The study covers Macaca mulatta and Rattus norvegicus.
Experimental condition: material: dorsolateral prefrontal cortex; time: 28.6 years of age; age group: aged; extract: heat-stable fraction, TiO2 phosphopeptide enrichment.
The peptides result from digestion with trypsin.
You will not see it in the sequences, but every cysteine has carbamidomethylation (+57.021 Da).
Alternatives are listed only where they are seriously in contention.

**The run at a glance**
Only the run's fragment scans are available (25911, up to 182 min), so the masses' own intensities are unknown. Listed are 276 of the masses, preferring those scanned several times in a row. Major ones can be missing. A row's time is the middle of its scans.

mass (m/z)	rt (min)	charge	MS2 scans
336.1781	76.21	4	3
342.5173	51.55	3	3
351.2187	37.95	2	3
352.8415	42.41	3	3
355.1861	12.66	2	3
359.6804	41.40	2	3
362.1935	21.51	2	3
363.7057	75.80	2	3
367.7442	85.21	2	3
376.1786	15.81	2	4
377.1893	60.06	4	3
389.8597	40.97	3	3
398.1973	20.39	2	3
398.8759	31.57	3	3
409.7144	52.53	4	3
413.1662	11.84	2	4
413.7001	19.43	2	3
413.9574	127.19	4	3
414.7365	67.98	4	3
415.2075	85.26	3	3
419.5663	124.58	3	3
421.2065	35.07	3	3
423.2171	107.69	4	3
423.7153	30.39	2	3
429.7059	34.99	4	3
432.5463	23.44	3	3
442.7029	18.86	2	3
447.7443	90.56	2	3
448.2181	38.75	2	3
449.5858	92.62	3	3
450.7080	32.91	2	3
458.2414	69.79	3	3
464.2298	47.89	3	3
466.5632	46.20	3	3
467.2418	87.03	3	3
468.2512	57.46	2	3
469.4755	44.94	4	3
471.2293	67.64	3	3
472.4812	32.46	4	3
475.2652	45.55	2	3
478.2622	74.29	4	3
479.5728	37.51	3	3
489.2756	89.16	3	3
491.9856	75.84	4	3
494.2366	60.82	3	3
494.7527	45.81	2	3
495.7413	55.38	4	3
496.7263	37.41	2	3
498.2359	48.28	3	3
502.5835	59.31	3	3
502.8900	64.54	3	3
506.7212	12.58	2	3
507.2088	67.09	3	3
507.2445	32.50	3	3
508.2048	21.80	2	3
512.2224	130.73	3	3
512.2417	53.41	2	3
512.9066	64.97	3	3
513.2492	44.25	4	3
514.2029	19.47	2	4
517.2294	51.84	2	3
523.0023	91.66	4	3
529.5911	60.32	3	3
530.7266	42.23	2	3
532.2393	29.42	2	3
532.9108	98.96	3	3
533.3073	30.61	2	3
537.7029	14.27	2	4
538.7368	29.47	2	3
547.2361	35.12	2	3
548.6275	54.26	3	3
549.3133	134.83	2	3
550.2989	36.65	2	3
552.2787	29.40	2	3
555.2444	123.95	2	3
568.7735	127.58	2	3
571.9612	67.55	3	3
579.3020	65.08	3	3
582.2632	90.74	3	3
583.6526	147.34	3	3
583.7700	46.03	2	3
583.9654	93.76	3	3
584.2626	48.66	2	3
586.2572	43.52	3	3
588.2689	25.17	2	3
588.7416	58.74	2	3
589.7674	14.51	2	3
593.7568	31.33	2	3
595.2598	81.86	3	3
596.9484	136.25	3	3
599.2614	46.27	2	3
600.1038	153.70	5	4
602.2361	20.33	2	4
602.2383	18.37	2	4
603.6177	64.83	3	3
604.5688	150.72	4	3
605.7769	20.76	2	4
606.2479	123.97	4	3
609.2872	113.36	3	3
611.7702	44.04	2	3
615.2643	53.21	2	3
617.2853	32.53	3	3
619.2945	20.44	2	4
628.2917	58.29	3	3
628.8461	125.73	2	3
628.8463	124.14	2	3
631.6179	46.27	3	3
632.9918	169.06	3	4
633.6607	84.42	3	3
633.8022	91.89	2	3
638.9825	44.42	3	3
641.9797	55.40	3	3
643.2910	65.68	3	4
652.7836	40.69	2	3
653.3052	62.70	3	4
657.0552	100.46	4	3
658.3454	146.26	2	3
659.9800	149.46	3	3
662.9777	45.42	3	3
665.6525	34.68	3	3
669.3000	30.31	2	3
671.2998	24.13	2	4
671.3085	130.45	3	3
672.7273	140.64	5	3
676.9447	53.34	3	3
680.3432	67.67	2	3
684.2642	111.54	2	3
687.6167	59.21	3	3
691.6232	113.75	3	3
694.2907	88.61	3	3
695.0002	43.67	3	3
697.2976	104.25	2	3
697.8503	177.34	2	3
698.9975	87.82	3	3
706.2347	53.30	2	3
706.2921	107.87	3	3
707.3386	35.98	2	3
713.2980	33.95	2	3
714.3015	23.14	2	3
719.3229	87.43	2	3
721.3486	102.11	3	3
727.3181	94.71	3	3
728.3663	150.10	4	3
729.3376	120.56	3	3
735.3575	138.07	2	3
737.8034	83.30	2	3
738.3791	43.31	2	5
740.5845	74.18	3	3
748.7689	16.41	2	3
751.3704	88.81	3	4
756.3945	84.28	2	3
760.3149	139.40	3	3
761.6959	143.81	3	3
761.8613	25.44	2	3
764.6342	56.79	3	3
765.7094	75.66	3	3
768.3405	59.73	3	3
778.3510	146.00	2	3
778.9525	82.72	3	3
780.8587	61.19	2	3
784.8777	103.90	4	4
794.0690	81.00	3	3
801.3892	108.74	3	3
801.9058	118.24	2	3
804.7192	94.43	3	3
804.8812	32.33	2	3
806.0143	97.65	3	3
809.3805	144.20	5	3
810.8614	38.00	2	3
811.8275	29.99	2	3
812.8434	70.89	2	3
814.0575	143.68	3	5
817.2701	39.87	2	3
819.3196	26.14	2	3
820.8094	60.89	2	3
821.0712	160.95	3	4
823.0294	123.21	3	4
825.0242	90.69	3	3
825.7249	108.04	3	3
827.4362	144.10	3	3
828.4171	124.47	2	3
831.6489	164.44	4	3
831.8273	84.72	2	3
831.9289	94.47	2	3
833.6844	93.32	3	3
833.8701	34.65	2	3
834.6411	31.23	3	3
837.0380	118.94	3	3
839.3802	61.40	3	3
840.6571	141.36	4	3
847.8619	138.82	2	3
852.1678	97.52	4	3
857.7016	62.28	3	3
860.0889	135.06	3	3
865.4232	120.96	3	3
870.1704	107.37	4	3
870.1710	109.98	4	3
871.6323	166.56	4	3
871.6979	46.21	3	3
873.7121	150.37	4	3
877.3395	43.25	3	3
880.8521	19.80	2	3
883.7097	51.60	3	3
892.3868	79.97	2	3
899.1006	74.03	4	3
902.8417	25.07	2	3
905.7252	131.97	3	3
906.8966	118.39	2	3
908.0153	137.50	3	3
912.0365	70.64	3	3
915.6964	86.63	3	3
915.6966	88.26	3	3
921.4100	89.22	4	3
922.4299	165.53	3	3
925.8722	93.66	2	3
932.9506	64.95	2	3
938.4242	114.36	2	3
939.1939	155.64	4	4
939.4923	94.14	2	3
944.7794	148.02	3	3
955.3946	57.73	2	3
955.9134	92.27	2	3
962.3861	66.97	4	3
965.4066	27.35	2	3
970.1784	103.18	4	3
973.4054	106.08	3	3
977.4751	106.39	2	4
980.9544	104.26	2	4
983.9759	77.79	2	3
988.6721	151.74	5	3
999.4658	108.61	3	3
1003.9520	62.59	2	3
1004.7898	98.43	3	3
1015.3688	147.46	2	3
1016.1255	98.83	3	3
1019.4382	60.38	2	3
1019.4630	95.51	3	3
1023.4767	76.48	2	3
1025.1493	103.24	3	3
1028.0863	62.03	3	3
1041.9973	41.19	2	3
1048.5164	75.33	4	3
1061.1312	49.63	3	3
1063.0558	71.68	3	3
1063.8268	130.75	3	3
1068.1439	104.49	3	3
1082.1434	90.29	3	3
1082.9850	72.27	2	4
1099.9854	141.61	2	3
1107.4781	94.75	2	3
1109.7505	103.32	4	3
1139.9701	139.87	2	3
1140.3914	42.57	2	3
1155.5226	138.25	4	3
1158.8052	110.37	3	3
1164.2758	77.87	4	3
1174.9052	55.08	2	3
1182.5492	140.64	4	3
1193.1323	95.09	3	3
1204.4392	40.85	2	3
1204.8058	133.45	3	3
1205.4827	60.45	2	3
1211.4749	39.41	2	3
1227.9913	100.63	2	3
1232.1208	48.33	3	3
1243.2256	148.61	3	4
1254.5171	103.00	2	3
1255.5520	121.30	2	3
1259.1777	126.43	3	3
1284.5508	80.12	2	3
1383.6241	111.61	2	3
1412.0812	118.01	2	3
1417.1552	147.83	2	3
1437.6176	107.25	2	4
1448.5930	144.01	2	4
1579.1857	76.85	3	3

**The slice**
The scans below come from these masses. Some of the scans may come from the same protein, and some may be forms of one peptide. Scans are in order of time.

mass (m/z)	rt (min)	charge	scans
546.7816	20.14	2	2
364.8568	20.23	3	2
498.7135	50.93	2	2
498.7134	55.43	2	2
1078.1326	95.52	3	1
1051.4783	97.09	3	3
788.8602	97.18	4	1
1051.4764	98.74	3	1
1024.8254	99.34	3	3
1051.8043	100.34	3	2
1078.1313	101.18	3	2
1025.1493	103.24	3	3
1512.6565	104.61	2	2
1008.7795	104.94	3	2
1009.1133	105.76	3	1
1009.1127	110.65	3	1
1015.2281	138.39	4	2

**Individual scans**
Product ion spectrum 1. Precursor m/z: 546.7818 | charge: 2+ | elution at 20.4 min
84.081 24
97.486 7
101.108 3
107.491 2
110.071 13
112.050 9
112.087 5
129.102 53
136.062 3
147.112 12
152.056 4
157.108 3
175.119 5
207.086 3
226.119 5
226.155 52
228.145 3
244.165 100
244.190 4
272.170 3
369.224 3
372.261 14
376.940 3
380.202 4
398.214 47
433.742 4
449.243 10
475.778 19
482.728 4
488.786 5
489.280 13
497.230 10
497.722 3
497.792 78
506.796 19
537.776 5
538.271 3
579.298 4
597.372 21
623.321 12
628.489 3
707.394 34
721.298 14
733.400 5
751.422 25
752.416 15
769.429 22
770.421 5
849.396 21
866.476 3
Interpreted peaks:
  147.112 y1 +K
  244.165 y2 +P
  372.261 y3 +K
  597.372 y5 +PQ
  228.145 b2 +RA
  721.298 b6
  849.396 b7 +K
  129.102 y1-H2O
  226.155 y2-H2O
  398.214 b4-H3PO4
  623.321 b6-H3PO4
  751.422 b7-H3PO4
  497.792 precursor-H3PO4^2+
  537.776 precursor-H2O^2+
  538.271 precursor-NH3^2+
  226.119 internal PQ
  84.081 imm K-NH3
  101.108 imm K
  112.087 imm R-NH3
Candidate sequences:
#1 RATS[Phospho]PQKPK (0.85)
#2 RAT[Phospho]SPQKPK (0.10)
Too few site-determining ions to place the modification firmly.

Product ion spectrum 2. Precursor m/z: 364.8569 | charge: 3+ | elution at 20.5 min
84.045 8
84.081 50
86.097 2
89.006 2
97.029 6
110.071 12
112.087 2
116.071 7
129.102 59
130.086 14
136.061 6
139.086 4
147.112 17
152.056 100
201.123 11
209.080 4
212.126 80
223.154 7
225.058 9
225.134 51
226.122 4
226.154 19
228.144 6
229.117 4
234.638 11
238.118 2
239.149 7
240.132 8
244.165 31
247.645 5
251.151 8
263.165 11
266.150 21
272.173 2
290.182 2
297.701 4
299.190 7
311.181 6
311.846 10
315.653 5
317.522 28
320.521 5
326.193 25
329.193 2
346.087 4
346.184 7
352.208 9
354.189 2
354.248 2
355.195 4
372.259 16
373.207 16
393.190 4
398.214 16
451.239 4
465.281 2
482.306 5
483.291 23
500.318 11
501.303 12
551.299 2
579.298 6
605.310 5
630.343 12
The same neutral mass as scan 1, at another charge and at about the same time. Recurring here: that scan's b2, y1, y2 and y3.
Interpreted peaks:
  147.112 y1 +K
  244.165 y2 +P
  372.259 y3 +K
  500.318 y4 +Q
  299.190 y5^2+ +P
  228.144 b2 +RA
  329.193 b3 +T
  129.102 y1-H2O
  130.086 y1-NH3
  226.154 y2-H2O
  354.248 y3-H2O
  482.306 y4-H2O
  483.291 y4-NH3
  311.181 b3-H2O
  398.214 b4-H3PO4
  84.045 imm Q-NH3
  84.081 imm K-NH3
  112.087 imm R-NH3
Candidate sequences:
#1 RATS[Phospho]PQKPK (0.95)

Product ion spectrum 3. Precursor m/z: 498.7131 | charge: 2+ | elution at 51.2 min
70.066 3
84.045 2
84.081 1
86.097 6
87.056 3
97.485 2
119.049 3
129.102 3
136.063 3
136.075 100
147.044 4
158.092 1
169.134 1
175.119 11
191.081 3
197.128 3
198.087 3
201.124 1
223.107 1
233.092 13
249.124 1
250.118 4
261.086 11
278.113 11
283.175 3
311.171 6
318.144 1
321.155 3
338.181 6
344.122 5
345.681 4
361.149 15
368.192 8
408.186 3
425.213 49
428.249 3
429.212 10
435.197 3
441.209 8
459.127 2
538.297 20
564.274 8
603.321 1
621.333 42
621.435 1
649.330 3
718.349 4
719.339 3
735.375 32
Interpreted peaks:
  175.119 y1 +R
  338.181 y2 +Y
  425.213 y3 +S
  538.297 y4 +I
  278.113 b2 +YN
  459.127 b3 +T[Phospho]
  158.092 y1-NH3
  321.155 y2-NH3
  408.186 y3-NH3
  621.333 y5-H3PO4
  311.171 y5-H3PO4^2+
  735.375 y6-H3PO4
  368.192 y6-H3PO4^2+
  261.086 b2-NH3
  361.149 b3-H3PO4
  250.118 a2
  201.124 internal IS
  86.097 imm L/I
  87.056 imm N
  136.075 imm Y
Candidate sequences:
#1 YNT[Phospho]ISYR (0.99)

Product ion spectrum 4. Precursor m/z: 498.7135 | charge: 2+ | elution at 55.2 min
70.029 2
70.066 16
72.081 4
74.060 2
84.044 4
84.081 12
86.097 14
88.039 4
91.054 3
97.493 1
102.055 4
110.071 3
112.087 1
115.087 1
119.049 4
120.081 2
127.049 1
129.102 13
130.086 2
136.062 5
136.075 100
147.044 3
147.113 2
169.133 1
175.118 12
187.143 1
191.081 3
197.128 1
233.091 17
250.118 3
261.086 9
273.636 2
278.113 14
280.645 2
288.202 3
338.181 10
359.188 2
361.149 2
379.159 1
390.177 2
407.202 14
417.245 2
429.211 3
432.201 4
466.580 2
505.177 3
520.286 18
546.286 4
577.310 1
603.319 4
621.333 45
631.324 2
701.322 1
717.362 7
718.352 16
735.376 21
Same precursor as scan 3, but 4 min later. A modification may sit on another residue here, which would move the fragments between the two sites. Shared peaks include that scan's b2, y1 and y2.
Interpreted peaks:
  175.118 y1 +R
  338.181 y2 +Y
  505.177 y3 +S[Phospho]
  278.113 b2 +YN
  379.159 b3 +T
  407.202 y3-H3PO4
  520.286 y4-H3PO4
  621.333 y5-H3PO4
  735.376 y6-H3PO4
  261.086 b2-NH3
  361.149 b3-H2O
  250.118 a2
  74.060 imm T
  86.097 imm L/I
  112.087 imm R-NH3
  136.075 imm Y
Candidate sequences:
#1 YNTIS[Phospho]YR (0.99)

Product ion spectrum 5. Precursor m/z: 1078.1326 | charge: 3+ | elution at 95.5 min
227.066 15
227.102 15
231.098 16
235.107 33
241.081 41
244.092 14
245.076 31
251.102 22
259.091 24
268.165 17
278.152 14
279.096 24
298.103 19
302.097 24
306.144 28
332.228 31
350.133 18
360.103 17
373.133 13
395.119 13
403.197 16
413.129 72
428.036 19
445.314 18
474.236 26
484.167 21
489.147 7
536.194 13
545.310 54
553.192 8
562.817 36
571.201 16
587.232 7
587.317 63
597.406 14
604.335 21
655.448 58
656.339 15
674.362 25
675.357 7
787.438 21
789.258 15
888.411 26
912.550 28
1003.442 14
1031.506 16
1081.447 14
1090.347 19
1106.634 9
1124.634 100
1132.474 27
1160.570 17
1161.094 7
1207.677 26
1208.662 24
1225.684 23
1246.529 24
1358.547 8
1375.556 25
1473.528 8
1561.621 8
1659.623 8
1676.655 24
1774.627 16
Interpreted peaks:
  332.228 y3 +GKK
  445.314 y4 +L
  655.448 y6 +PI
  912.550 y8 +EQ
  1124.634 y10 +PD
  562.817 y10^2+
  259.091 b2 +EE
  604.335 y11-H3PO4^2+
  241.081 b2-H2O
  298.103 b3-H2O
  413.129 b4-H2O
  484.167 b5-H2O
  571.201 b6-H2O
  231.098 a2
  244.092 internal GDA
  302.097 internal EGD
  373.133 internal DEQ
Candidate sequences:
#1 EEGDASEDS[Phospho]PLSSASSQAVT[Phospho]PDEQPILGKK (0.10)
#2 EEGDAS[Phospho]EDSPLSSASSQAVT[Phospho]PDEQPILGKK (0.10)
#3 EEGDASEDSPLSSASS[Phospho]QAVT[Phospho]PDEQPILGKK (0.05)
Too few site-determining ions to place the modification firmly.

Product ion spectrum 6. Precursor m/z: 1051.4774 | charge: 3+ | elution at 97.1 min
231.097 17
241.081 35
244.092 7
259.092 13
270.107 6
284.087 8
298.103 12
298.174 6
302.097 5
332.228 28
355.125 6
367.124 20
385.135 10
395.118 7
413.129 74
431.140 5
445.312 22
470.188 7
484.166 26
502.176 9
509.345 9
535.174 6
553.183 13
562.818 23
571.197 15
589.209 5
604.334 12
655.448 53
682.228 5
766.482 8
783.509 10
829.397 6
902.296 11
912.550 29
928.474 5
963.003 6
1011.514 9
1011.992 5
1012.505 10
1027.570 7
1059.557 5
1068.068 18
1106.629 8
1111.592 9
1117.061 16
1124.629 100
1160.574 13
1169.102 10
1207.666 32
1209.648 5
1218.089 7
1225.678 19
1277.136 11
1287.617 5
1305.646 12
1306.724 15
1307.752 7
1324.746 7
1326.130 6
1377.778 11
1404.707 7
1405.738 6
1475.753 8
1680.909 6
Interpreted peaks:
  332.228 y3 +GKK
  445.312 y4 +L
  655.448 y6 +PI
  783.509 y7 +Q
  912.550 y8 +E
  1027.570 y9 +D
  1124.629 y10 +P
  562.818 y10^2+
  1305.646 y11 +T[Phospho]
  1404.707 y12 +V
  1475.753 y13 +A
  1011.992 y19^2+
  1117.061 y21^2+ +PL
  1160.574 y22^2+ +S
  1218.089 y23^2+ +D
  1326.130 y25^2+ +SE
  259.092 b2 +EE
  431.140 b4 +GD
  502.176 b5 +A
  589.209 b6 +S
  766.482 y7-NH3
  1106.629 y10-H2O
  1207.666 y11-H3PO4
  1287.617 y11-H2O
  604.334 y11-H3PO4^2+
  1306.724 y12-H3PO4
  1377.778 y13-H3PO4
  963.003 y19-H3PO4^2+
  1068.068 y21-H3PO4^2+
  1111.592 y22-H3PO4^2+
  1169.102 y23-H3PO4^2+
  1277.136 y25-H3PO4^2+
  241.081 b2-H2O
  298.103 b3-H2O
  413.129 b4-H2O
  484.166 b5-H2O
  571.197 b6-H2O
  902.296 b9-H2O
  231.097 a2
  244.092 internal GDA
  284.087 internal EGD-H2O
  298.174 internal SPL
  302.097 internal EGD
  470.188 internal PDEQ
  509.345 internal PILGK
Candidate sequences:
#1 EEGDASEDSPLSSASSQAVT[Phospho]PDEQPILGKK (0.98)

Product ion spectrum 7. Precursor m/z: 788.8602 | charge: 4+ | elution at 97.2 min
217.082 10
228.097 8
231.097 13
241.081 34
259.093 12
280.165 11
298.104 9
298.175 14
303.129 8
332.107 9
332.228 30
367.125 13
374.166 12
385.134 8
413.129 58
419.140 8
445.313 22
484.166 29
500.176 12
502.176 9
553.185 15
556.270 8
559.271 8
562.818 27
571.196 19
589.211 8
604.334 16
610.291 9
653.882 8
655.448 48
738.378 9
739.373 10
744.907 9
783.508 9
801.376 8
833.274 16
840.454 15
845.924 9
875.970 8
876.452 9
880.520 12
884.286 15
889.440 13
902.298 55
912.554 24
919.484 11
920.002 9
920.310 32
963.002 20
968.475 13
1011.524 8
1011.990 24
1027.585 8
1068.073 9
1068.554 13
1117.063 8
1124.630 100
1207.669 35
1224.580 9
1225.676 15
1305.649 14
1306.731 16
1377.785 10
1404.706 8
The same neutral mass as scan 6, at another charge and at about the same time. Shared peaks include scan 6's y8, y9, y10, y10^2+, y11, y12, y19^2+ and y21^2+.
Interpreted peaks:
  332.228 y3 +GKK
  445.313 y4 +L
  655.448 y6 +PI
  783.508 y7 +Q
  912.554 y8 +E
  1027.585 y9 +D
  1124.630 y10 +P
  562.818 y10^2+
  1305.649 y11 +T[Phospho]
  1404.706 y12 +V
  738.378 y13^2+ +A
  845.924 y15^2+ +SQ
  889.440 y16^2+ +S
  968.475 y18^2+ +SA
  1011.990 y19^2+ +S
  1117.063 y21^2+ +PL
  259.093 b2 +EE
  502.176 b5 +GDA
  589.211 b6 +S
  833.274 b8 +ED
  920.310 b9 +S
  1207.669 y11-H3PO4
  604.334 y11-H3PO4^2+
  1306.731 y12-H3PO4
  1377.785 y13-H3PO4
  840.454 y16-H3PO4^2+
  875.970 y17-H3PO4^2+
  919.484 y18-H3PO4^2+
  963.002 y19-H3PO4^2+
  1068.073 y21-H3PO4^2+
  241.081 b2-H2O
  298.104 b3-H2O
  413.129 b4-H2O
  484.166 b5-H2O
  571.196 b6-H2O
  902.298 b9-H2O
  231.097 a2
  217.082 internal SE
  280.165 internal SPL-H2O
  298.175 internal SPL
  303.129 internal SSQ
  332.107 internal SED
  374.166 internal ASSQ
  419.140 internal SEDS
Candidate sequences:
#1 EEGDASEDSPLSSASSQAVT[Phospho]PDEQPILGKK (0.99)

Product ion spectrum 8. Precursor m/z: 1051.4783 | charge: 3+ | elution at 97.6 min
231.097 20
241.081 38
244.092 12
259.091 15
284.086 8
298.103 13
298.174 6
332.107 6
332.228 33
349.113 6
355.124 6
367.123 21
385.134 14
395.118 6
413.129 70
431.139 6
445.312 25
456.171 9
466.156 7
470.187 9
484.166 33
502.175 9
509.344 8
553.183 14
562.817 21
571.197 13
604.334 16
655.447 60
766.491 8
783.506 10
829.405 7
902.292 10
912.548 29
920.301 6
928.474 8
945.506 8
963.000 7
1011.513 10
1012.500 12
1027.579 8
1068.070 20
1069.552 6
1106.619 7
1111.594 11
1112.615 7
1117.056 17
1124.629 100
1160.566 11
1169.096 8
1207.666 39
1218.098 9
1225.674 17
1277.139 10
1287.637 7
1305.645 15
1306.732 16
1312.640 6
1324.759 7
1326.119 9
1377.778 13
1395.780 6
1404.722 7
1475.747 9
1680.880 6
Same neutral mass as scan 7, in a different charge state and at about the same time. Shared peaks include that scan's y6, y7, y8, y9, y10, y10^2+, y11 and y21^2+.
Interpreted peaks:
  332.228 y3 +GKK
  445.312 y4 +L
  655.447 y6 +PI
  783.506 y7 +Q
  912.548 y8 +E
  1027.579 y9 +D
  1124.629 y10 +P
  562.817 y10^2+
  1305.645 y11 +T[Phospho]
  1475.747 y13 +AV
  1117.056 y21^2+
  1160.566 y22^2+ +S
  1326.119 y25^2+ +SED
  259.091 b2 +EE
  431.139 b4 +GD
  502.175 b5 +A
  920.301 b9
  1106.619 y10-H2O
  1207.666 y11-H3PO4
  1287.637 y11-H2O
  604.334 y11-H3PO4^2+
  1306.732 y12-H3PO4
  1377.778 y13-H3PO4
  963.000 y19-H3PO4^2+
  1068.070 y21-H3PO4^2+
  1169.096 y23-H3PO4^2+
  1277.139 y25-H3PO4^2+
  1312.640 y26-H3PO4^2+
  241.081 b2-H2O
  298.103 b3-H2O
  413.129 b4-H2O
  484.166 b5-H2O
  571.197 b6-H2O
  902.292 b9-H2O
  231.097 a2
  244.092 internal GDA
  298.174 internal SPL
  332.107 internal SED
  470.187 internal PDEQ
  509.344 internal PILGK
Candidate sequences:
#1 EEGDASEDSPLSSASSQAVT[Phospho]PDEQPILGKK (0.99)

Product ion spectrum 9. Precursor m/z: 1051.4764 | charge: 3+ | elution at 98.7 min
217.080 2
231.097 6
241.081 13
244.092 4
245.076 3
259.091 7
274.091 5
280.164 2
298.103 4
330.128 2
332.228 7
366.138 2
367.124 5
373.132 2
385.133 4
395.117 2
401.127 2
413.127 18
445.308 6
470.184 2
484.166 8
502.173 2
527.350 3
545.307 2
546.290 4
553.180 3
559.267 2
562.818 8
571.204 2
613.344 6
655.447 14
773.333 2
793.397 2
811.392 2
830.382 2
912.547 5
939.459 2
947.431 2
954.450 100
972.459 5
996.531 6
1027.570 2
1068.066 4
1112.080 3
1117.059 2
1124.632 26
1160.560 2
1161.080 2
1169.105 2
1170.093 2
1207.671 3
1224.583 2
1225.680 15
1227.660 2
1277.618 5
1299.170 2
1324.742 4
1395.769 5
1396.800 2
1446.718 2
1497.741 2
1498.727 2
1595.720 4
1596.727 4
Interpreted peaks:
  332.228 y3 +GKK
  445.308 y4 +L
  655.447 y6 +PI
  912.547 y8 +EQ
  1027.570 y9 +D
  1124.632 y10 +P
  562.818 y10^2+
  1225.680 y11 +T
  613.344 y11^2+
  1324.742 y12 +V
  1395.769 y13 +A
  1117.059 y21^2+
  1160.560 y22^2+ +S
  259.091 b2 +EE
  502.173 b5 +GDA
  1207.671 y11-H2O
  1068.066 y21-H3PO4^2+
  1169.105 y23-H3PO4^2+
  241.081 b2-H2O
  298.103 b3-H2O
  413.127 b4-H2O
  484.166 b5-H2O
  571.204 b6-H2O
  231.097 a2
  217.080 internal SE
  244.092 internal GDA
  245.076 internal ED
  373.132 internal DEQ
  470.184 internal PDEQ
Candidate sequences:
#1 EEGDASEDSPLSSAS[Phospho]SQAVTPDEQPILGKK (0.25)
#2 EEGDASEDSPLSS[Phospho]ASSQAVTPDEQPILGKK (0.25)
#3 EEGDASEDSPLS[Phospho]SASSQAVTPDEQPILGKK (0.20)
#4 EEGDASEDSPLSSASS[Phospho]QAVTPDEQPILGKK (0.15)
Too few site-determining ions to place the modification firmly.

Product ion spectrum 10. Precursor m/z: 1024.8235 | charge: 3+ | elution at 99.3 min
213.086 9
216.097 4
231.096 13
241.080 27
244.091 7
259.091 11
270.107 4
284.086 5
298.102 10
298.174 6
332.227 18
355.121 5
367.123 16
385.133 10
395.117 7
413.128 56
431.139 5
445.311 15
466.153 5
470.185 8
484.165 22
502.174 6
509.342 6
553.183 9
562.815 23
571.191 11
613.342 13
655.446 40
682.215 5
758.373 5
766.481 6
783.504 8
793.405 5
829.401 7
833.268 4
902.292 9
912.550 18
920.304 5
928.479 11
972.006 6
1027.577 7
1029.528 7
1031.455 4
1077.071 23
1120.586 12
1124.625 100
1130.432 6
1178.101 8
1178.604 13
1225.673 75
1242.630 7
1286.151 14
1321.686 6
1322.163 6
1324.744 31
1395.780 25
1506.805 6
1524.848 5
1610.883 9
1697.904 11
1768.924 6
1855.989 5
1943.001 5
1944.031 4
Against scan 6, the neutral mass is about 79.96 Da lighter. Shared peaks include that scan's y3, y4, y6, y7, y8, y9, y10 and y10^2+. Moved by the same mass, divided by the ion's charge: that scan's y11 to 1225.673, y12 to 1324.744, y13 to 1395.780, y19^2+ to 972.006, y21^2+ to 1077.071.
Interpreted peaks:
  332.227 y3 +GKK
  445.311 y4 +L
  655.446 y6 +PI
  783.504 y7 +Q
  912.550 y8 +E
  1027.577 y9 +D
  1124.625 y10 +P
  562.815 y10^2+
  1225.673 y11 +T
  613.342 y11^2+
  1324.744 y12 +V
  1395.780 y13 +A
  1610.883 y15 +SQ
  1697.904 y16 +S
  1768.924 y17 +A
  1855.989 y18 +S
  928.479 y18^2+
  1943.001 y19 +S
  972.006 y19^2+
  1077.071 y21^2+ +PL
  1120.586 y22^2+ +S
  1178.101 y23^2+ +D
  1242.630 y24^2+ +E
  1286.151 y25^2+ +S
  259.091 b2 +EE
  431.139 b4 +GD
  502.174 b5 +A
  833.268 b8 +SED
  920.304 b9 +S
  1130.432 b11 +PL
  766.481 y7-NH3
  1506.805 y14-NH3
  241.080 b2-H2O
  298.102 b3-H2O
  413.128 b4-H2O
  484.165 b5-H2O
  571.191 b6-H2O
  902.292 b9-H2O
  231.096 a2
  213.086 internal PD
  216.097 internal SQ
  244.091 internal GDA
  298.174 internal SPL
  470.185 internal PDEQ
  509.342 internal PILGK
  1178.604 y23^2+ iso1
Candidate sequences:
#1 EEGDASEDSPLSSASSQAVTPDEQPILGKK (0.99)

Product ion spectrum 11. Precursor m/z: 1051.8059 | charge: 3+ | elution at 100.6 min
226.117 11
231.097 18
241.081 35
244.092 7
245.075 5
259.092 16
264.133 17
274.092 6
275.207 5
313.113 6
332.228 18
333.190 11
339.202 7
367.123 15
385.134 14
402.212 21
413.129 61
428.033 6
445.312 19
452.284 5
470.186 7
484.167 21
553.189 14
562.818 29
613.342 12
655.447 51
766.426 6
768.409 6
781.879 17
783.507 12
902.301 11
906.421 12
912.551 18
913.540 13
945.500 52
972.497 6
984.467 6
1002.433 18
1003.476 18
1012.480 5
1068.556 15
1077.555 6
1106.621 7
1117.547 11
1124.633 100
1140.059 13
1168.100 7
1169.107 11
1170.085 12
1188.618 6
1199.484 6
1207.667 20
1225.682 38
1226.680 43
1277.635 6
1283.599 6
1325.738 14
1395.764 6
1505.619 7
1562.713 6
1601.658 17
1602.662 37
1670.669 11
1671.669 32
Relative to scan 8, this peptide measures about 0.98 Da heavier. Recurring here: that scan's b2, y3, y4, y6, y7, y8, y10 and y10^2+.
Interpreted peaks:
  275.207 y2 +KK
  332.228 y3 +G
  445.312 y4 +L
  655.447 y6 +PI
  783.507 y7 +Q
  912.551 y8 +E
  1124.633 y10 +PD
  562.818 y10^2+
  1225.682 y11 +T
  613.342 y11^2+
  972.497 y19^2+
  1077.555 y21^2+ +PL
  259.092 b2 +EE
  1106.621 y10-H2O
  1207.667 y11-H2O
  1068.556 y21-H2O^2+
  1277.635 y25-H3PO4^2+
  241.081 b2-H2O
  413.129 b4-H2O
  484.167 b5-H2O
  902.301 b9-H3PO4
  231.097 a2
  226.117 internal QP
  244.092 internal GDA
  245.075 internal ED
  339.202 internal QPI
  452.284 internal QPIL
  470.186 internal PDEQ
  1226.680 y11 iso1
Candidate sequences:
#1 EEGDASEDS[Phospho]PLSSASSQ[Deamidated]AVTPDEQPILGKK (0.60)
#2 EEGDASEDS[Phospho]PLSSASSQAVTPDEQPILGKK at M+1 (0.15)
The 1 Da shift has two readings: isotope or deamidation.

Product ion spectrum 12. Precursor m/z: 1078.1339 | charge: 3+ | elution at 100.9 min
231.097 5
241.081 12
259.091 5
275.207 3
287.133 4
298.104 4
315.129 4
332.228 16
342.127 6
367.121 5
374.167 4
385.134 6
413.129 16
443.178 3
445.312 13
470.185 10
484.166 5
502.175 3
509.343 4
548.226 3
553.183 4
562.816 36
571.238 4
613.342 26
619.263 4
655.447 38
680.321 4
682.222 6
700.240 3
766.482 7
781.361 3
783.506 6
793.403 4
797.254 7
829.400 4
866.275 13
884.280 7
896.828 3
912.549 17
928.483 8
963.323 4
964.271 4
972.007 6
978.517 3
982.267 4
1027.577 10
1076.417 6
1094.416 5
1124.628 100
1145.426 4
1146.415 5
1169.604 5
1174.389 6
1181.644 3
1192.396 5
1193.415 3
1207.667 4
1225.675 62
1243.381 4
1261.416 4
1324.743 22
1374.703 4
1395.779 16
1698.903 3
Against scan 8, the neutral mass is about 79.97 Da heavier. Shared peaks include scan 8's y3, y4, y6, y7, y8, y9, y10 and y10^2+.
Interpreted peaks:
  275.207 y2 +KK
  332.228 y3 +G
  445.312 y4 +L
  655.447 y6 +PI
  783.506 y7 +Q
  912.549 y8 +E
  1027.577 y9 +D
  1124.628 y10 +P
  562.816 y10^2+
  1225.675 y11 +T
  613.342 y11^2+
  1324.743 y12 +V
  1395.779 y13 +A
  928.483 y18^2+
  972.007 y19^2+ +S
  259.091 b2 +EE
  502.175 b5 +GDA
  766.482 y7-NH3
  1207.667 y11-H2O
  241.081 b2-H2O
  298.104 b3-H2O
  413.129 b4-H2O
  484.166 b5-H2O
  700.240 b7-H3PO4
  982.267 b9-H3PO4
  1192.396 b11-H3PO4
  231.097 a2
  287.133 internal SQA
  342.127 internal PDE
  374.167 internal ASSQ
  443.178 internal TPDE
  470.185 internal PDEQ
  509.343 internal PILGK
  680.321 internal PDEQPI
Candidate sequences:
#1 EEGDAS[Phospho]EDS[Phospho]PLSSASSQAVTPDEQPILGKK (0.95)

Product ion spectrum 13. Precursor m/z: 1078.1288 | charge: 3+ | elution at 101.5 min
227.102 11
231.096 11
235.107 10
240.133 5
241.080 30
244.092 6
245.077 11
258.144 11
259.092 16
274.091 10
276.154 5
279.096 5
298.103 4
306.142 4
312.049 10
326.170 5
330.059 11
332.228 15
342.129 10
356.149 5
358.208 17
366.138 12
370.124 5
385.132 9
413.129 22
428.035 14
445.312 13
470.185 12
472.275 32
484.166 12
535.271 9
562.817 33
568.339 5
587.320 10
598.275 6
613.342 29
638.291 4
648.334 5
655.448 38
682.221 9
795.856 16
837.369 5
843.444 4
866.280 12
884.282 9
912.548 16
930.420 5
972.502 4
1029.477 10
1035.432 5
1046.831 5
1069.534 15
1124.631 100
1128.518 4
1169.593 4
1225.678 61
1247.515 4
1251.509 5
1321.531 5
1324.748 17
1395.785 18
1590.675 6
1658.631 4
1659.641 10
Interpreted peaks:
  332.228 y3 +GKK
  445.312 y4 +L
  655.448 y6 +PI
  912.548 y8 +EQ
  1124.631 y10 +PD
  562.817 y10^2+
  1225.678 y11 +T
  613.342 y11^2+
  1324.748 y12 +V
  1395.785 y13 +A
  259.092 b2 +EE
  241.080 b2-H2O
  298.103 b3-H2O
  413.129 b4-H2O
  484.166 b5-H2O
  231.096 a2
  244.092 internal GDA
  245.077 internal ED
  342.129 internal PDE
  470.185 internal PDEQ
Candidate sequences:
#1 EEGDAS[Phospho]EDS[Phospho]PLSSASSQAVTPDEQPILGKK (0.10)
#2 EEGDASEDS[Phospho]PLSS[Phospho]ASSQAVTPDEQPILGKK (0.10)
#3 EEGDASEDS[Phospho]PLS[Phospho]SASSQAVTPDEQPILGKK (0.10)
#4 EEGDASEDS[Phospho]PLSSAS[Phospho]SQAVTPDEQPILGKK (0.10)
Too few site-determining ions to place the modification firmly.

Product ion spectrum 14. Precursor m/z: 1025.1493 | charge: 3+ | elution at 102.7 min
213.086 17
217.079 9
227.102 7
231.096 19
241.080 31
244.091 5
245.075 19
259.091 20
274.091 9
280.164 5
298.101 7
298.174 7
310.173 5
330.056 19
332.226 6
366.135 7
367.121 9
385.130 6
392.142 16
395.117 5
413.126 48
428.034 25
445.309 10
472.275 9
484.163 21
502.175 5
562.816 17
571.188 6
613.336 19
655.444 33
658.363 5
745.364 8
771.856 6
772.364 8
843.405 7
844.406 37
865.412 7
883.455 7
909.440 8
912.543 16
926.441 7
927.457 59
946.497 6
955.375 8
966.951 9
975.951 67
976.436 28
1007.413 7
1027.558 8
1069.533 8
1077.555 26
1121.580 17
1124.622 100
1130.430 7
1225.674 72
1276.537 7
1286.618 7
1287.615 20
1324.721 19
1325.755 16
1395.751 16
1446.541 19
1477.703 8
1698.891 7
Relative to scan 10, this peptide measures about 0.98 Da heavier. Recurring here: that scan's y8, y9, y10, y10^2+, y11, y11^2+, y12 and y13. Moved by the same mass, divided by the ion's charge: that scan's y16 to 1698.891, y21^2+ to 1077.555, y25^2+ to 1286.618.
Interpreted peaks:
  332.226 y3 +GKK
  445.309 y4 +L
  655.444 y6 +PI
  912.543 y8 +EQ
  1027.558 y9 +D
  1124.622 y10 +P
  562.816 y10^2+
  1225.674 y11 +T
  613.336 y11^2+
  1324.721 y12 +V
  1395.751 y13 +A
  1698.891 y16 +SSQ[Deamidated]
  1077.555 y21^2+
  1286.618 y25^2+
  259.091 b2 +EE
  502.175 b5 +GDA
  1130.430 b11
  241.080 b2-H2O
  298.101 b3-H2O
  413.126 b4-H2O
  484.163 b5-H2O
  571.188 b6-H2O
  231.096 a2
  213.086 internal PD
  217.079 internal SE
  244.091 internal GDA
  245.075 internal ED
  280.164 internal SPL-H2O
  298.174 internal SPL
Candidate sequences:
#1 EEGDASEDSPLSSASSQ[Deamidated]AVTPDEQPILGKK (0.80)

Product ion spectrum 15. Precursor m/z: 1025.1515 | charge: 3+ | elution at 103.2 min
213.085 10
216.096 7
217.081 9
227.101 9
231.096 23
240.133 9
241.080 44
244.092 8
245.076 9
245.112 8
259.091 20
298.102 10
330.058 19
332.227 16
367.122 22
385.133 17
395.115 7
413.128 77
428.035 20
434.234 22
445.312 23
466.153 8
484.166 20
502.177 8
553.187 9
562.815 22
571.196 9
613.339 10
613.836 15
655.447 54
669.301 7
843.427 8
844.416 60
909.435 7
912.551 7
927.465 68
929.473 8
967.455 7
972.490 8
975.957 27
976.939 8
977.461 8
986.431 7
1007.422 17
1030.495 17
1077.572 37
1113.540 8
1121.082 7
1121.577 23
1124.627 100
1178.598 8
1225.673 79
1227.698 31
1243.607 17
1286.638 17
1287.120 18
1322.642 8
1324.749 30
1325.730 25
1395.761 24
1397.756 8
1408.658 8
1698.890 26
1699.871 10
Relative to scan 10, the neutral mass is about 0.98 Da heavier. Recurring here: scan 10's y6, y8, y10, y10^2+, y11, y11^2+, y12 and y13. Moved by the same mass, divided by the ion's charge: scan 10's y16 to 1698.890, y19^2+ to 972.490, y21^2+ to 1077.572, y22^2+ to 1121.082, y23^2+ to 1178.598.
Interpreted peaks:
  332.227 y3 +GKK
  445.312 y4 +L
  655.447 y6 +PI
  912.551 y8 +EQ
  1124.627 y10 +PD
  562.815 y10^2+
  1225.673 y11 +T
  613.339 y11^2+
  1324.749 y12 +V
  1395.761 y13 +A
  1698.890 y16 +SSQ[Deamidated]
  972.490 y19^2+ +SSA
  1077.572 y21^2+ +PL
  1121.082 y22^2+ +S
  1178.598 y23^2+ +D
  1286.638 y25^2+ +SE
  259.091 b2 +EE
  502.177 b5 +GDA
  241.080 b2-H2O
  298.102 b3-H2O
  413.128 b4-H2O
  484.166 b5-H2O
  571.196 b6-H2O
  231.096 a2
  213.085 internal PD
  217.081 internal SE
  244.092 internal GDA
  245.076 internal ED
Candidate sequences:
#1 EEGDASEDSPLSSASSQ[Deamidated]AVTPDEQPILGKK (0.95)

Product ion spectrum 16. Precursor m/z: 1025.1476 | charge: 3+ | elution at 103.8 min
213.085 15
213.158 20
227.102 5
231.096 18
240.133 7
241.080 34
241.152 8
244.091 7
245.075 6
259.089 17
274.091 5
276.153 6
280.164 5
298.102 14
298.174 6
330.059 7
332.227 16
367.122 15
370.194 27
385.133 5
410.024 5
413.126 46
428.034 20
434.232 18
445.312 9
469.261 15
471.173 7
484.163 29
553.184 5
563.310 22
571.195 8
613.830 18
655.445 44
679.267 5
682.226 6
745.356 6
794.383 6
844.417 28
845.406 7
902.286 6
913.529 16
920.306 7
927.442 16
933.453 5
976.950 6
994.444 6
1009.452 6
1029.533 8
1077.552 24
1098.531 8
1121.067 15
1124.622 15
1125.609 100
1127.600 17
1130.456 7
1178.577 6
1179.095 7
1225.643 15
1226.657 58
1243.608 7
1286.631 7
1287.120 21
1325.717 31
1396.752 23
The same precursor as scan 15. A modification may sit on another residue here, which would move the fragments between the two sites. The peaks in common include scan 15's b2, y3, y4, y6, y21^2+, y22^2+, y23^2+ and y25^2+.
Interpreted peaks:
  332.227 y3 +GKK
  445.312 y4 +L
  655.445 y6 +PI
  913.529 y8 +EQ[Deamidated]
  1125.609 y10 +PD
  563.310 y10^2+
  1226.657 y11 +T
  613.830 y11^2+
  1325.717 y12 +V
  1396.752 y13 +A
  1077.552 y21^2+
  1121.067 y22^2+ +S
  1178.577 y23^2+ +D
  1286.631 y25^2+ +SE
  259.089 b2 +EE
  920.306 b9
  1130.456 b11 +PL
  241.080 b2-H2O
  298.102 b3-H2O
  413.126 b4-H2O
  484.163 b5-H2O
  571.195 b6-H2O
  902.286 b9-H2O
  231.096 a2
  213.085 internal PD
  227.102 internal Q[Deamidated]P
  244.091 internal GDA
  245.075 internal ED
  280.164 internal SPL-H2O
  298.174 internal SPL
Candidate sequences:
#1 EEGDASEDSPLSSASSQAVTPDEQ[Deamidated]PILGKK (0.90)

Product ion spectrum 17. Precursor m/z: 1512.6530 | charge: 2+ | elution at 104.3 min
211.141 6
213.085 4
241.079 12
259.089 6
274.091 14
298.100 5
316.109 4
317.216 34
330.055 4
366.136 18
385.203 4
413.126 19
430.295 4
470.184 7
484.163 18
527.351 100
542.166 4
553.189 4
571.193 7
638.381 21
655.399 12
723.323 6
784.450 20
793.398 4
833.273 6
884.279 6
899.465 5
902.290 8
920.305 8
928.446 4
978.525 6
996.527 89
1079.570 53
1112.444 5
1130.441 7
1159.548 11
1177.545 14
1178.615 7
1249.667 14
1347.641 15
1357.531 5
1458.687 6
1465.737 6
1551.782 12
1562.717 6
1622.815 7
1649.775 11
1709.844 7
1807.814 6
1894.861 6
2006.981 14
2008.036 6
Against scan 6, this peptide measures about 128.12 Da lighter. Recurring here: that scan's b2. Moved by the same mass: scan 6's y7 to 655.399 (y6 here), y8 to 784.450 (y7 here), y9 to 899.465 (y8 here), y10 to 996.527 (y9 here), y11 to 1177.545 (y10 here).
Interpreted peaks:
  317.216 y3 +LGK
  430.295 y4 +I
  527.351 y5 +P
  655.399 y6 +Q
  784.450 y7 +E
  899.465 y8 +D
  996.527 y9 +P
  1177.545 y10 +T[Phospho]
  1347.641 y12 +AV
  1562.717 y14 +SQ
  1649.775 y15 +S
  1807.814 y17 +SA
  1894.861 y18 +S
  259.089 b2 +EE
  316.109 b3 +G
  833.273 b8
  920.305 b9 +S
  1130.441 b11 +PL
  638.381 y6-NH3
  978.525 y9-H2O
  1079.570 y10-H3PO4
  1159.548 y10-H2O
  1178.615 y11-H3PO4
  1249.667 y12-H3PO4
  1458.687 y13-NH3
  1551.782 y15-H3PO4
  1622.815 y16-H3PO4
  1709.844 y17-H3PO4
  241.079 b2-H2O
  298.100 b3-H2O
  413.126 b4-H2O
  484.163 b5-H2O
  571.193 b6-H2O
  902.290 b9-H2O
  1112.444 b11-H2O
  1357.531 b14-H2O
  211.141 internal PL
  213.085 internal PD
  385.203 internal SPLS
  470.184 internal PDEQ
Candidate sequences:
#1 EEGDASEDSPLSSASSQAVT[Phospho]PDEQPILGK (0.90)

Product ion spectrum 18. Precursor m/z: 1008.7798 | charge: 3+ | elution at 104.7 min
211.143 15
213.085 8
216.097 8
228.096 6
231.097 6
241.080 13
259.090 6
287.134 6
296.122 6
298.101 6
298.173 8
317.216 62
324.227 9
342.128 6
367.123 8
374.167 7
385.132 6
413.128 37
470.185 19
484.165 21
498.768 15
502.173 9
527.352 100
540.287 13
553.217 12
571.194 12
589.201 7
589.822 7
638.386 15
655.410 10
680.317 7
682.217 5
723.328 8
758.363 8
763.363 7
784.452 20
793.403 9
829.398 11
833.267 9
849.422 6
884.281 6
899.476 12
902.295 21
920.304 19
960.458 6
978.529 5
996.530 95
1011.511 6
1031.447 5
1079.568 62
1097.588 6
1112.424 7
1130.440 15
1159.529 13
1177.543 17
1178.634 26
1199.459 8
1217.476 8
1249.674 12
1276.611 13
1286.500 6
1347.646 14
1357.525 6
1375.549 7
Same neutral mass as scan 17, in a different charge state and at about the same time. The peaks in common include scan 17's y3, y5, y6, y7, y8, y9, y10 and y12.
Interpreted peaks:
  317.216 y3 +LGK
  527.352 y5 +PI
  655.410 y6 +Q
  784.452 y7 +E
  899.476 y8 +D
  996.530 y9 +P
  498.768 y9^2+
  1177.543 y10 +T[Phospho]
  1276.611 y11 +V
  1347.646 y12 +A
  259.090 b2 +EE
  502.173 b5 +GDA
  589.201 b6 +S
  833.267 b8 +ED
  920.304 b9 +S
  1130.440 b11 +PL
  1217.476 b12 +S
  1375.549 b14 +SA
  638.386 y6-NH3
  1079.568 y10-H3PO4
  1159.529 y10-H2O
  540.287 y10-H3PO4^2+
  1178.634 y11-H3PO4
  589.822 y11-H3PO4^2+
  1249.674 y12-H3PO4
  241.080 b2-H2O
  298.101 b3-H2O
  413.128 b4-H2O
  484.165 b5-H2O
  571.194 b6-H2O
  902.295 b9-H2O
  1112.424 b11-H2O
  1199.459 b12-H2O
  1286.500 b13-H2O
  1357.525 b14-H2O
  231.097 a2
  211.143 internal PL
  213.085 internal PD
  216.097 internal SQ
  287.134 internal SQA
  298.173 internal SPL
  324.227 internal PIL
  342.128 internal PDE
  374.167 internal ASSQ
  470.185 internal PDEQ
  680.317 internal PDEQPI
Candidate sequences:
#1 EEGDASEDSPLSSASSQAVT[Phospho]PDEQPILGK (0.99)

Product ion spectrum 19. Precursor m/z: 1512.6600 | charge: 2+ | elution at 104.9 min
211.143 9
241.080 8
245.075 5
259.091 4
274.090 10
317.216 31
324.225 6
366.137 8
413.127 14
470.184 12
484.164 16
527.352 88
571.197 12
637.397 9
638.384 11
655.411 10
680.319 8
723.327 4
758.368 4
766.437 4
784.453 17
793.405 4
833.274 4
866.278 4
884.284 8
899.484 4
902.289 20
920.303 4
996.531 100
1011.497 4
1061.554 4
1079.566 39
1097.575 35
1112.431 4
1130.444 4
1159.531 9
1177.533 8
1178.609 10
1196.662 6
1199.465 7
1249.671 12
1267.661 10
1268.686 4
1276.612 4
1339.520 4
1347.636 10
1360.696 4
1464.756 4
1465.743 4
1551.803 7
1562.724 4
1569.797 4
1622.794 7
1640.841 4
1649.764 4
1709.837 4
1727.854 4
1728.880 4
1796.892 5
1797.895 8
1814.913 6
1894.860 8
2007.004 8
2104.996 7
Same neutral mass as scan 18, in a different charge state and at about the same time. Recurring here: scan 18's y5, y6, y7, y8, y9, y10, y11 and y12.
Interpreted peaks:
  317.216 y3 +LGK
  527.352 y5 +PI
  655.411 y6 +Q
  784.453 y7 +E
  899.484 y8 +D
  996.531 y9 +P
  1177.533 y10 +T[Phospho]
  1276.612 y11 +V
  1347.636 y12 +A
  1562.724 y14 +SQ
  1649.764 y15 +S
  1894.860 y18 +SSA
  2104.996 y20 +PL
  259.091 b2 +EE
  833.274 b8
  920.303 b9 +S
  1130.444 b11 +PL
  638.384 y6-NH3
  766.437 y7-H2O
  1079.566 y10-H3PO4
  1159.531 y10-H2O
  1249.671 y12-H3PO4
  1464.756 y14-H3PO4
  1551.803 y15-H3PO4
  1709.837 y17-H3PO4
  1796.892 y18-H3PO4
  2007.004 y20-H3PO4
  241.080 b2-H2O
  413.127 b4-H2O
  484.164 b5-H2O
  571.197 b6-H2O
  902.289 b9-H2O
  1112.431 b11-H2O
  1199.465 b12-H2O
  211.143 internal PL
  245.075 internal ED
  324.225 internal PIL
  470.184 internal PDEQ
  680.319 internal PDEQPI
  1797.895 y18-H3PO4 iso1
Candidate sequences:
#1 EEGDASEDSPLSSASSQAVT[Phospho]PDEQPILGK (0.99)

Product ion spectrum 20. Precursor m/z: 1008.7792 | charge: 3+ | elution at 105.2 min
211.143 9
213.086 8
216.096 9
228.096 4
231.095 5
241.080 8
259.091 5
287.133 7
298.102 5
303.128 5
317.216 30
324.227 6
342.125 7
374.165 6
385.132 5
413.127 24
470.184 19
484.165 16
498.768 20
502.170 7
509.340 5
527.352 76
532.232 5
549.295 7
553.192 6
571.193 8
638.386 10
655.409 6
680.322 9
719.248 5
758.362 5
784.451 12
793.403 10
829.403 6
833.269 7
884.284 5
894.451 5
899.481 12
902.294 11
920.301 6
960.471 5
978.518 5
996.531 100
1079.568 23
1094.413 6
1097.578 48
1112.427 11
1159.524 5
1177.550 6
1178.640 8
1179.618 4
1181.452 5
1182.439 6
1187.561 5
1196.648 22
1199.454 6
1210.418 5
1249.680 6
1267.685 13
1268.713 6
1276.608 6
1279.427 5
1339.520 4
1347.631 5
The same precursor as scan 18. A modification may sit on another residue here, which would move the fragments between the two sites. Shared peaks include scan 18's b8, y3, y5, y6, y7, y8, y9 and y9^2+.
Interpreted peaks:
  317.216 y3 +LGK
  527.352 y5 +PI
  655.409 y6 +Q
  784.451 y7 +E
  899.481 y8 +D
  996.531 y9 +P
  498.768 y9^2+
  1097.578 y10 +T
  549.295 y10^2+
  1196.648 y11 +V
  1267.685 y12 +A
  259.091 b2 +EE
  502.170 b5 +GDA
  833.269 b8 +SED
  1210.418 b11 +S[Phospho]PL
  638.386 y6-NH3
  978.518 y9-H2O
  1079.568 y10-H2O
  1178.640 y11-H2O
  1179.618 y11-NH3
  1249.680 y12-H2O
  241.080 b2-H2O
  298.102 b3-H2O
  413.127 b4-H2O
  484.165 b5-H2O
  571.193 b6-H2O
  902.294 b9-H3PO4
  1112.427 b11-H3PO4
  1199.454 b12-H3PO4
  1279.427 b12-H2O
  231.095 a2
  211.143 internal PL
  213.086 internal PD
  216.096 internal SQ
  287.133 internal SQA
  303.128 internal SSQ
  324.227 internal PIL
  342.125 internal PDE
  374.165 internal ASSQ
  470.184 internal PDEQ
  680.322 internal PDEQPI
Candidate sequences:
#1 EEGDASEDS[Phospho]PLSSASSQAVTPDEQPILGK (0.55)
#2 EEGDASEDSPLSSAS[Phospho]SQAVTPDEQPILGK (0.15)
#3 EEGDASEDSPLS[Phospho]SASSQAVTPDEQPILGK (0.10)
#4 EEGDASEDSPLSSASS[Phospho]QAVTPDEQPILGK (0.10)
Too few site-determining ions to place the modification firmly.

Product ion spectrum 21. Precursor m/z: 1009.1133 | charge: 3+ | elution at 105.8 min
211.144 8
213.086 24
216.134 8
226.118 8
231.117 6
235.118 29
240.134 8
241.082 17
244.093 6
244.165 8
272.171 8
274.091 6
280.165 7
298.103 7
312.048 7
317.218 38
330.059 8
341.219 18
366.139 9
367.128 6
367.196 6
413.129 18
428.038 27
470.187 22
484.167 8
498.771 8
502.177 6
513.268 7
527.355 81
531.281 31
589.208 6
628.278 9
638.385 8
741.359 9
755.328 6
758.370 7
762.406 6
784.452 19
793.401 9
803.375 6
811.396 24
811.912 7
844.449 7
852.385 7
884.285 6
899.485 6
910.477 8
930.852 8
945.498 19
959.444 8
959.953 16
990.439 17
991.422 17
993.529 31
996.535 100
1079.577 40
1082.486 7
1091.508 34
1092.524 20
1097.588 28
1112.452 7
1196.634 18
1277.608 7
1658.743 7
Interpreted peaks:
  317.218 y3 +LGK
  527.355 y5 +PI
  784.452 y7 +EQ
  899.485 y8 +D
  996.535 y9 +P
  498.771 y9^2+
  1097.588 y10 +T
  502.177 b5
  589.208 b6 +S
  638.385 y6-NH3
  1079.577 y10-H2O
  811.912 y16-H2O^2+
  241.082 b2-H2O
  298.103 b3-H2O
  413.129 b4-H2O
  484.167 b5-H2O
  211.144 internal PL
  213.086 internal PD
  226.118 internal QP
  244.093 internal GDA
  470.187 internal PDEQ
Candidate sequences:
#1 EEGDASEDS[Phospho]PLSSASSQAVTPDEQPILGK at M+1 (0.50)
#2 EEGDASEDSPLSSAS[Phospho]SQAVTPDEQPILGK at M+1 (0.10)
#3 EEGDASEDSPLSSASS[Phospho]QAVTPDEQPILGK at M+1 (0.10)
#4 EEGDASEDSPLSS[Phospho]ASSQAVTPDEQPILGK at M+1 (0.05)
Too few site-determining ions to place the modification firmly.

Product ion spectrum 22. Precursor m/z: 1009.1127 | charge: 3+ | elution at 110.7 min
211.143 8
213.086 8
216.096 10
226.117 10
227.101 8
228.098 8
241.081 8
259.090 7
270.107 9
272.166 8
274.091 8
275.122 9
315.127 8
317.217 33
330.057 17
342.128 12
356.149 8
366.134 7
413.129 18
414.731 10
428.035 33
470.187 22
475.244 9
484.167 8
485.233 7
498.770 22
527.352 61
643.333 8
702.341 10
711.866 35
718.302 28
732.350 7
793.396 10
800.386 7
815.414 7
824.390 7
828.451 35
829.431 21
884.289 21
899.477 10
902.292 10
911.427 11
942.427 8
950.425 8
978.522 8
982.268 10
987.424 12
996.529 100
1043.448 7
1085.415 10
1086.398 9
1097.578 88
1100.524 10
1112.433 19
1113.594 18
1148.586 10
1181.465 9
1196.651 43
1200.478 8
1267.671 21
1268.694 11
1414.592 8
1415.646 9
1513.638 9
Interpreted peaks:
  317.217 y3 +LGK
  527.352 y5 +PI
  899.477 y8 +DEQ
  996.529 y9 +P
  498.770 y9^2+
  1097.578 y10 +T
  1196.651 y11 +V
  1267.671 y12 +A
  259.090 b2 +EE
  978.522 y9-H2O
  241.081 b2-H2O
  413.129 b4-H2O
  484.167 b5-H2O
  902.292 b9-H3PO4
  982.268 b9-H2O
  1112.433 b11-H3PO4
  211.143 internal PL
  213.086 internal PD
  216.096 internal SQ
  226.117 internal QP
  342.128 internal PDE
  470.187 internal PDEQ
Candidate sequences:
#1 EEGDASEDS[Phospho]PLSSASSQAVTPDEQPILGK at M+1 (0.55)
#2 EEGDAS[Phospho]EDSPLSSASSQAVTPDEQPILGK at M+1 (0.25)
Too few site-determining ions to place the modification firmly.

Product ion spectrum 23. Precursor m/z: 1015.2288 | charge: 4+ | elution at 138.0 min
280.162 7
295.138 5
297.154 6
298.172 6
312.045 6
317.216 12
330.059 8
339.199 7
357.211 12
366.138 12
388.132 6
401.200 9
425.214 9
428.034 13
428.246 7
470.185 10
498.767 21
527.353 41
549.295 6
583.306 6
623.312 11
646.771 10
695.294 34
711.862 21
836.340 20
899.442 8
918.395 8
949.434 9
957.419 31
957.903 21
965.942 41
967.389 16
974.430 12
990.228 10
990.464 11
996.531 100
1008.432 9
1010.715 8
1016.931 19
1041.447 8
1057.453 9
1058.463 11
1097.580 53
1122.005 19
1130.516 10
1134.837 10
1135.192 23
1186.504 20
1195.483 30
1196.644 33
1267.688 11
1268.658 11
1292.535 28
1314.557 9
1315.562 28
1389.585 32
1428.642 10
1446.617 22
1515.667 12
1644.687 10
Interpreted peaks:
  317.216 y3 +LGK
  527.353 y5 +PI
  996.531 y9
  498.767 y9^2+
  1097.580 y10 +T
  549.295 y10^2+
  1196.644 y11 +V
  1267.688 y12 +A
  623.312 b5
  1016.931 b18^2+
  1122.005 b20^2+ +PL
  1134.837 b32^3+
  899.442 y18-NH3^2+
  1008.432 b18-NH3^2+
  1010.715 precursor-NH3^4+
  339.199 internal QPI
  470.185 internal PDEQ
Candidate sequences:
#1 KHEEVSQFKEEGDASEDSPLSSASSQAVTPDEQPILGK at M+1 (0.75)
#2 KHEEVSQFKEEGDASEDSPLSSASSQ[Deamidated]AVTPDEQPILGK (0.15)
The 1 Da shift has two readings: isotope or deamidation.

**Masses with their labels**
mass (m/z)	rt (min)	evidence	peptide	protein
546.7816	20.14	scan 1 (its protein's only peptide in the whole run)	RATS[Phospho]PQKPK (site uncertain)	Mobp (rests on one peptide)
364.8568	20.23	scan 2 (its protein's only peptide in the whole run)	RATS[Phospho]PQKPK	Mobp (rests on one peptide)
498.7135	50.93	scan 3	YNT[Phospho]ISYR	ERMN
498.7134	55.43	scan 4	YNTIS[Phospho]YR	ERMN
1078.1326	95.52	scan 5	EEGDASEDS[Phospho]PLSSASSQAVT[Phospho]PDEQPILGKK (only a guess)	ERMN, if the peptide is right
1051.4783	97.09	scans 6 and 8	EEGDASEDSPLSSASSQAVT[Phospho]PDEQPILGKK	ERMN
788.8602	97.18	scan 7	EEGDASEDSPLSSASSQAVT[Phospho]PDEQPILGKK	ERMN
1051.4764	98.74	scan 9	EEGDASEDSPLSSAS[Phospho]SQAVTPDEQPILGKK (site uncertain)	ERMN
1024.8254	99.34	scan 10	EEGDASEDSPLSSASSQAVTPDEQPILGKK	ERMN
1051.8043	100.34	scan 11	EEGDASEDS[Phospho]PLSSASSQ[Deamidated]AVTPDEQPILGKK (uncertain)	ERMN, if the peptide is right
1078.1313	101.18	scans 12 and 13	EEGDAS[Phospho]EDS[Phospho]PLSSASSQAVTPDEQPILGKK	ERMN
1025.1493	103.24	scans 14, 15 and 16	EEGDASEDSPLSSASSQ[Deamidated]AVTPDEQPILGKK	ERMN
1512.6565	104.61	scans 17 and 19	EEGDASEDSPLSSASSQAVT[Phospho]PDEQPILGK	ERMN
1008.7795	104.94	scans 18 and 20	EEGDASEDSPLSSASSQAVT[Phospho]PDEQPILGK	ERMN
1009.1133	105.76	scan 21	EEGDASEDS[Phospho]PLSSASSQAVTPDEQPILGK at M+1 (uncertain)	ERMN, if the peptide is right
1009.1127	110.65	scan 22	EEGDASEDS[Phospho]PLSSASSQAVTPDEQPILGK at M+1 (uncertain)	ERMN, if the peptide is right
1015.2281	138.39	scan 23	KHEEVSQFKEEGDASEDSPLSSASSQAVTPDEQPILGK at M+1 (uncertain)	ERMN

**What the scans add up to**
- Scans 3, 4, 6, 7, 8, 9, 10, 12, 15, 16, 17, 18, 19, 20 and 23: 4 peptides of Ermin (ERMN, A0A1D5Q5I2). These scans cover residues 245-283 and 294-300 of its 320 residues. Scans 5, 11, 13, 14, 21 and 22 may belong here too.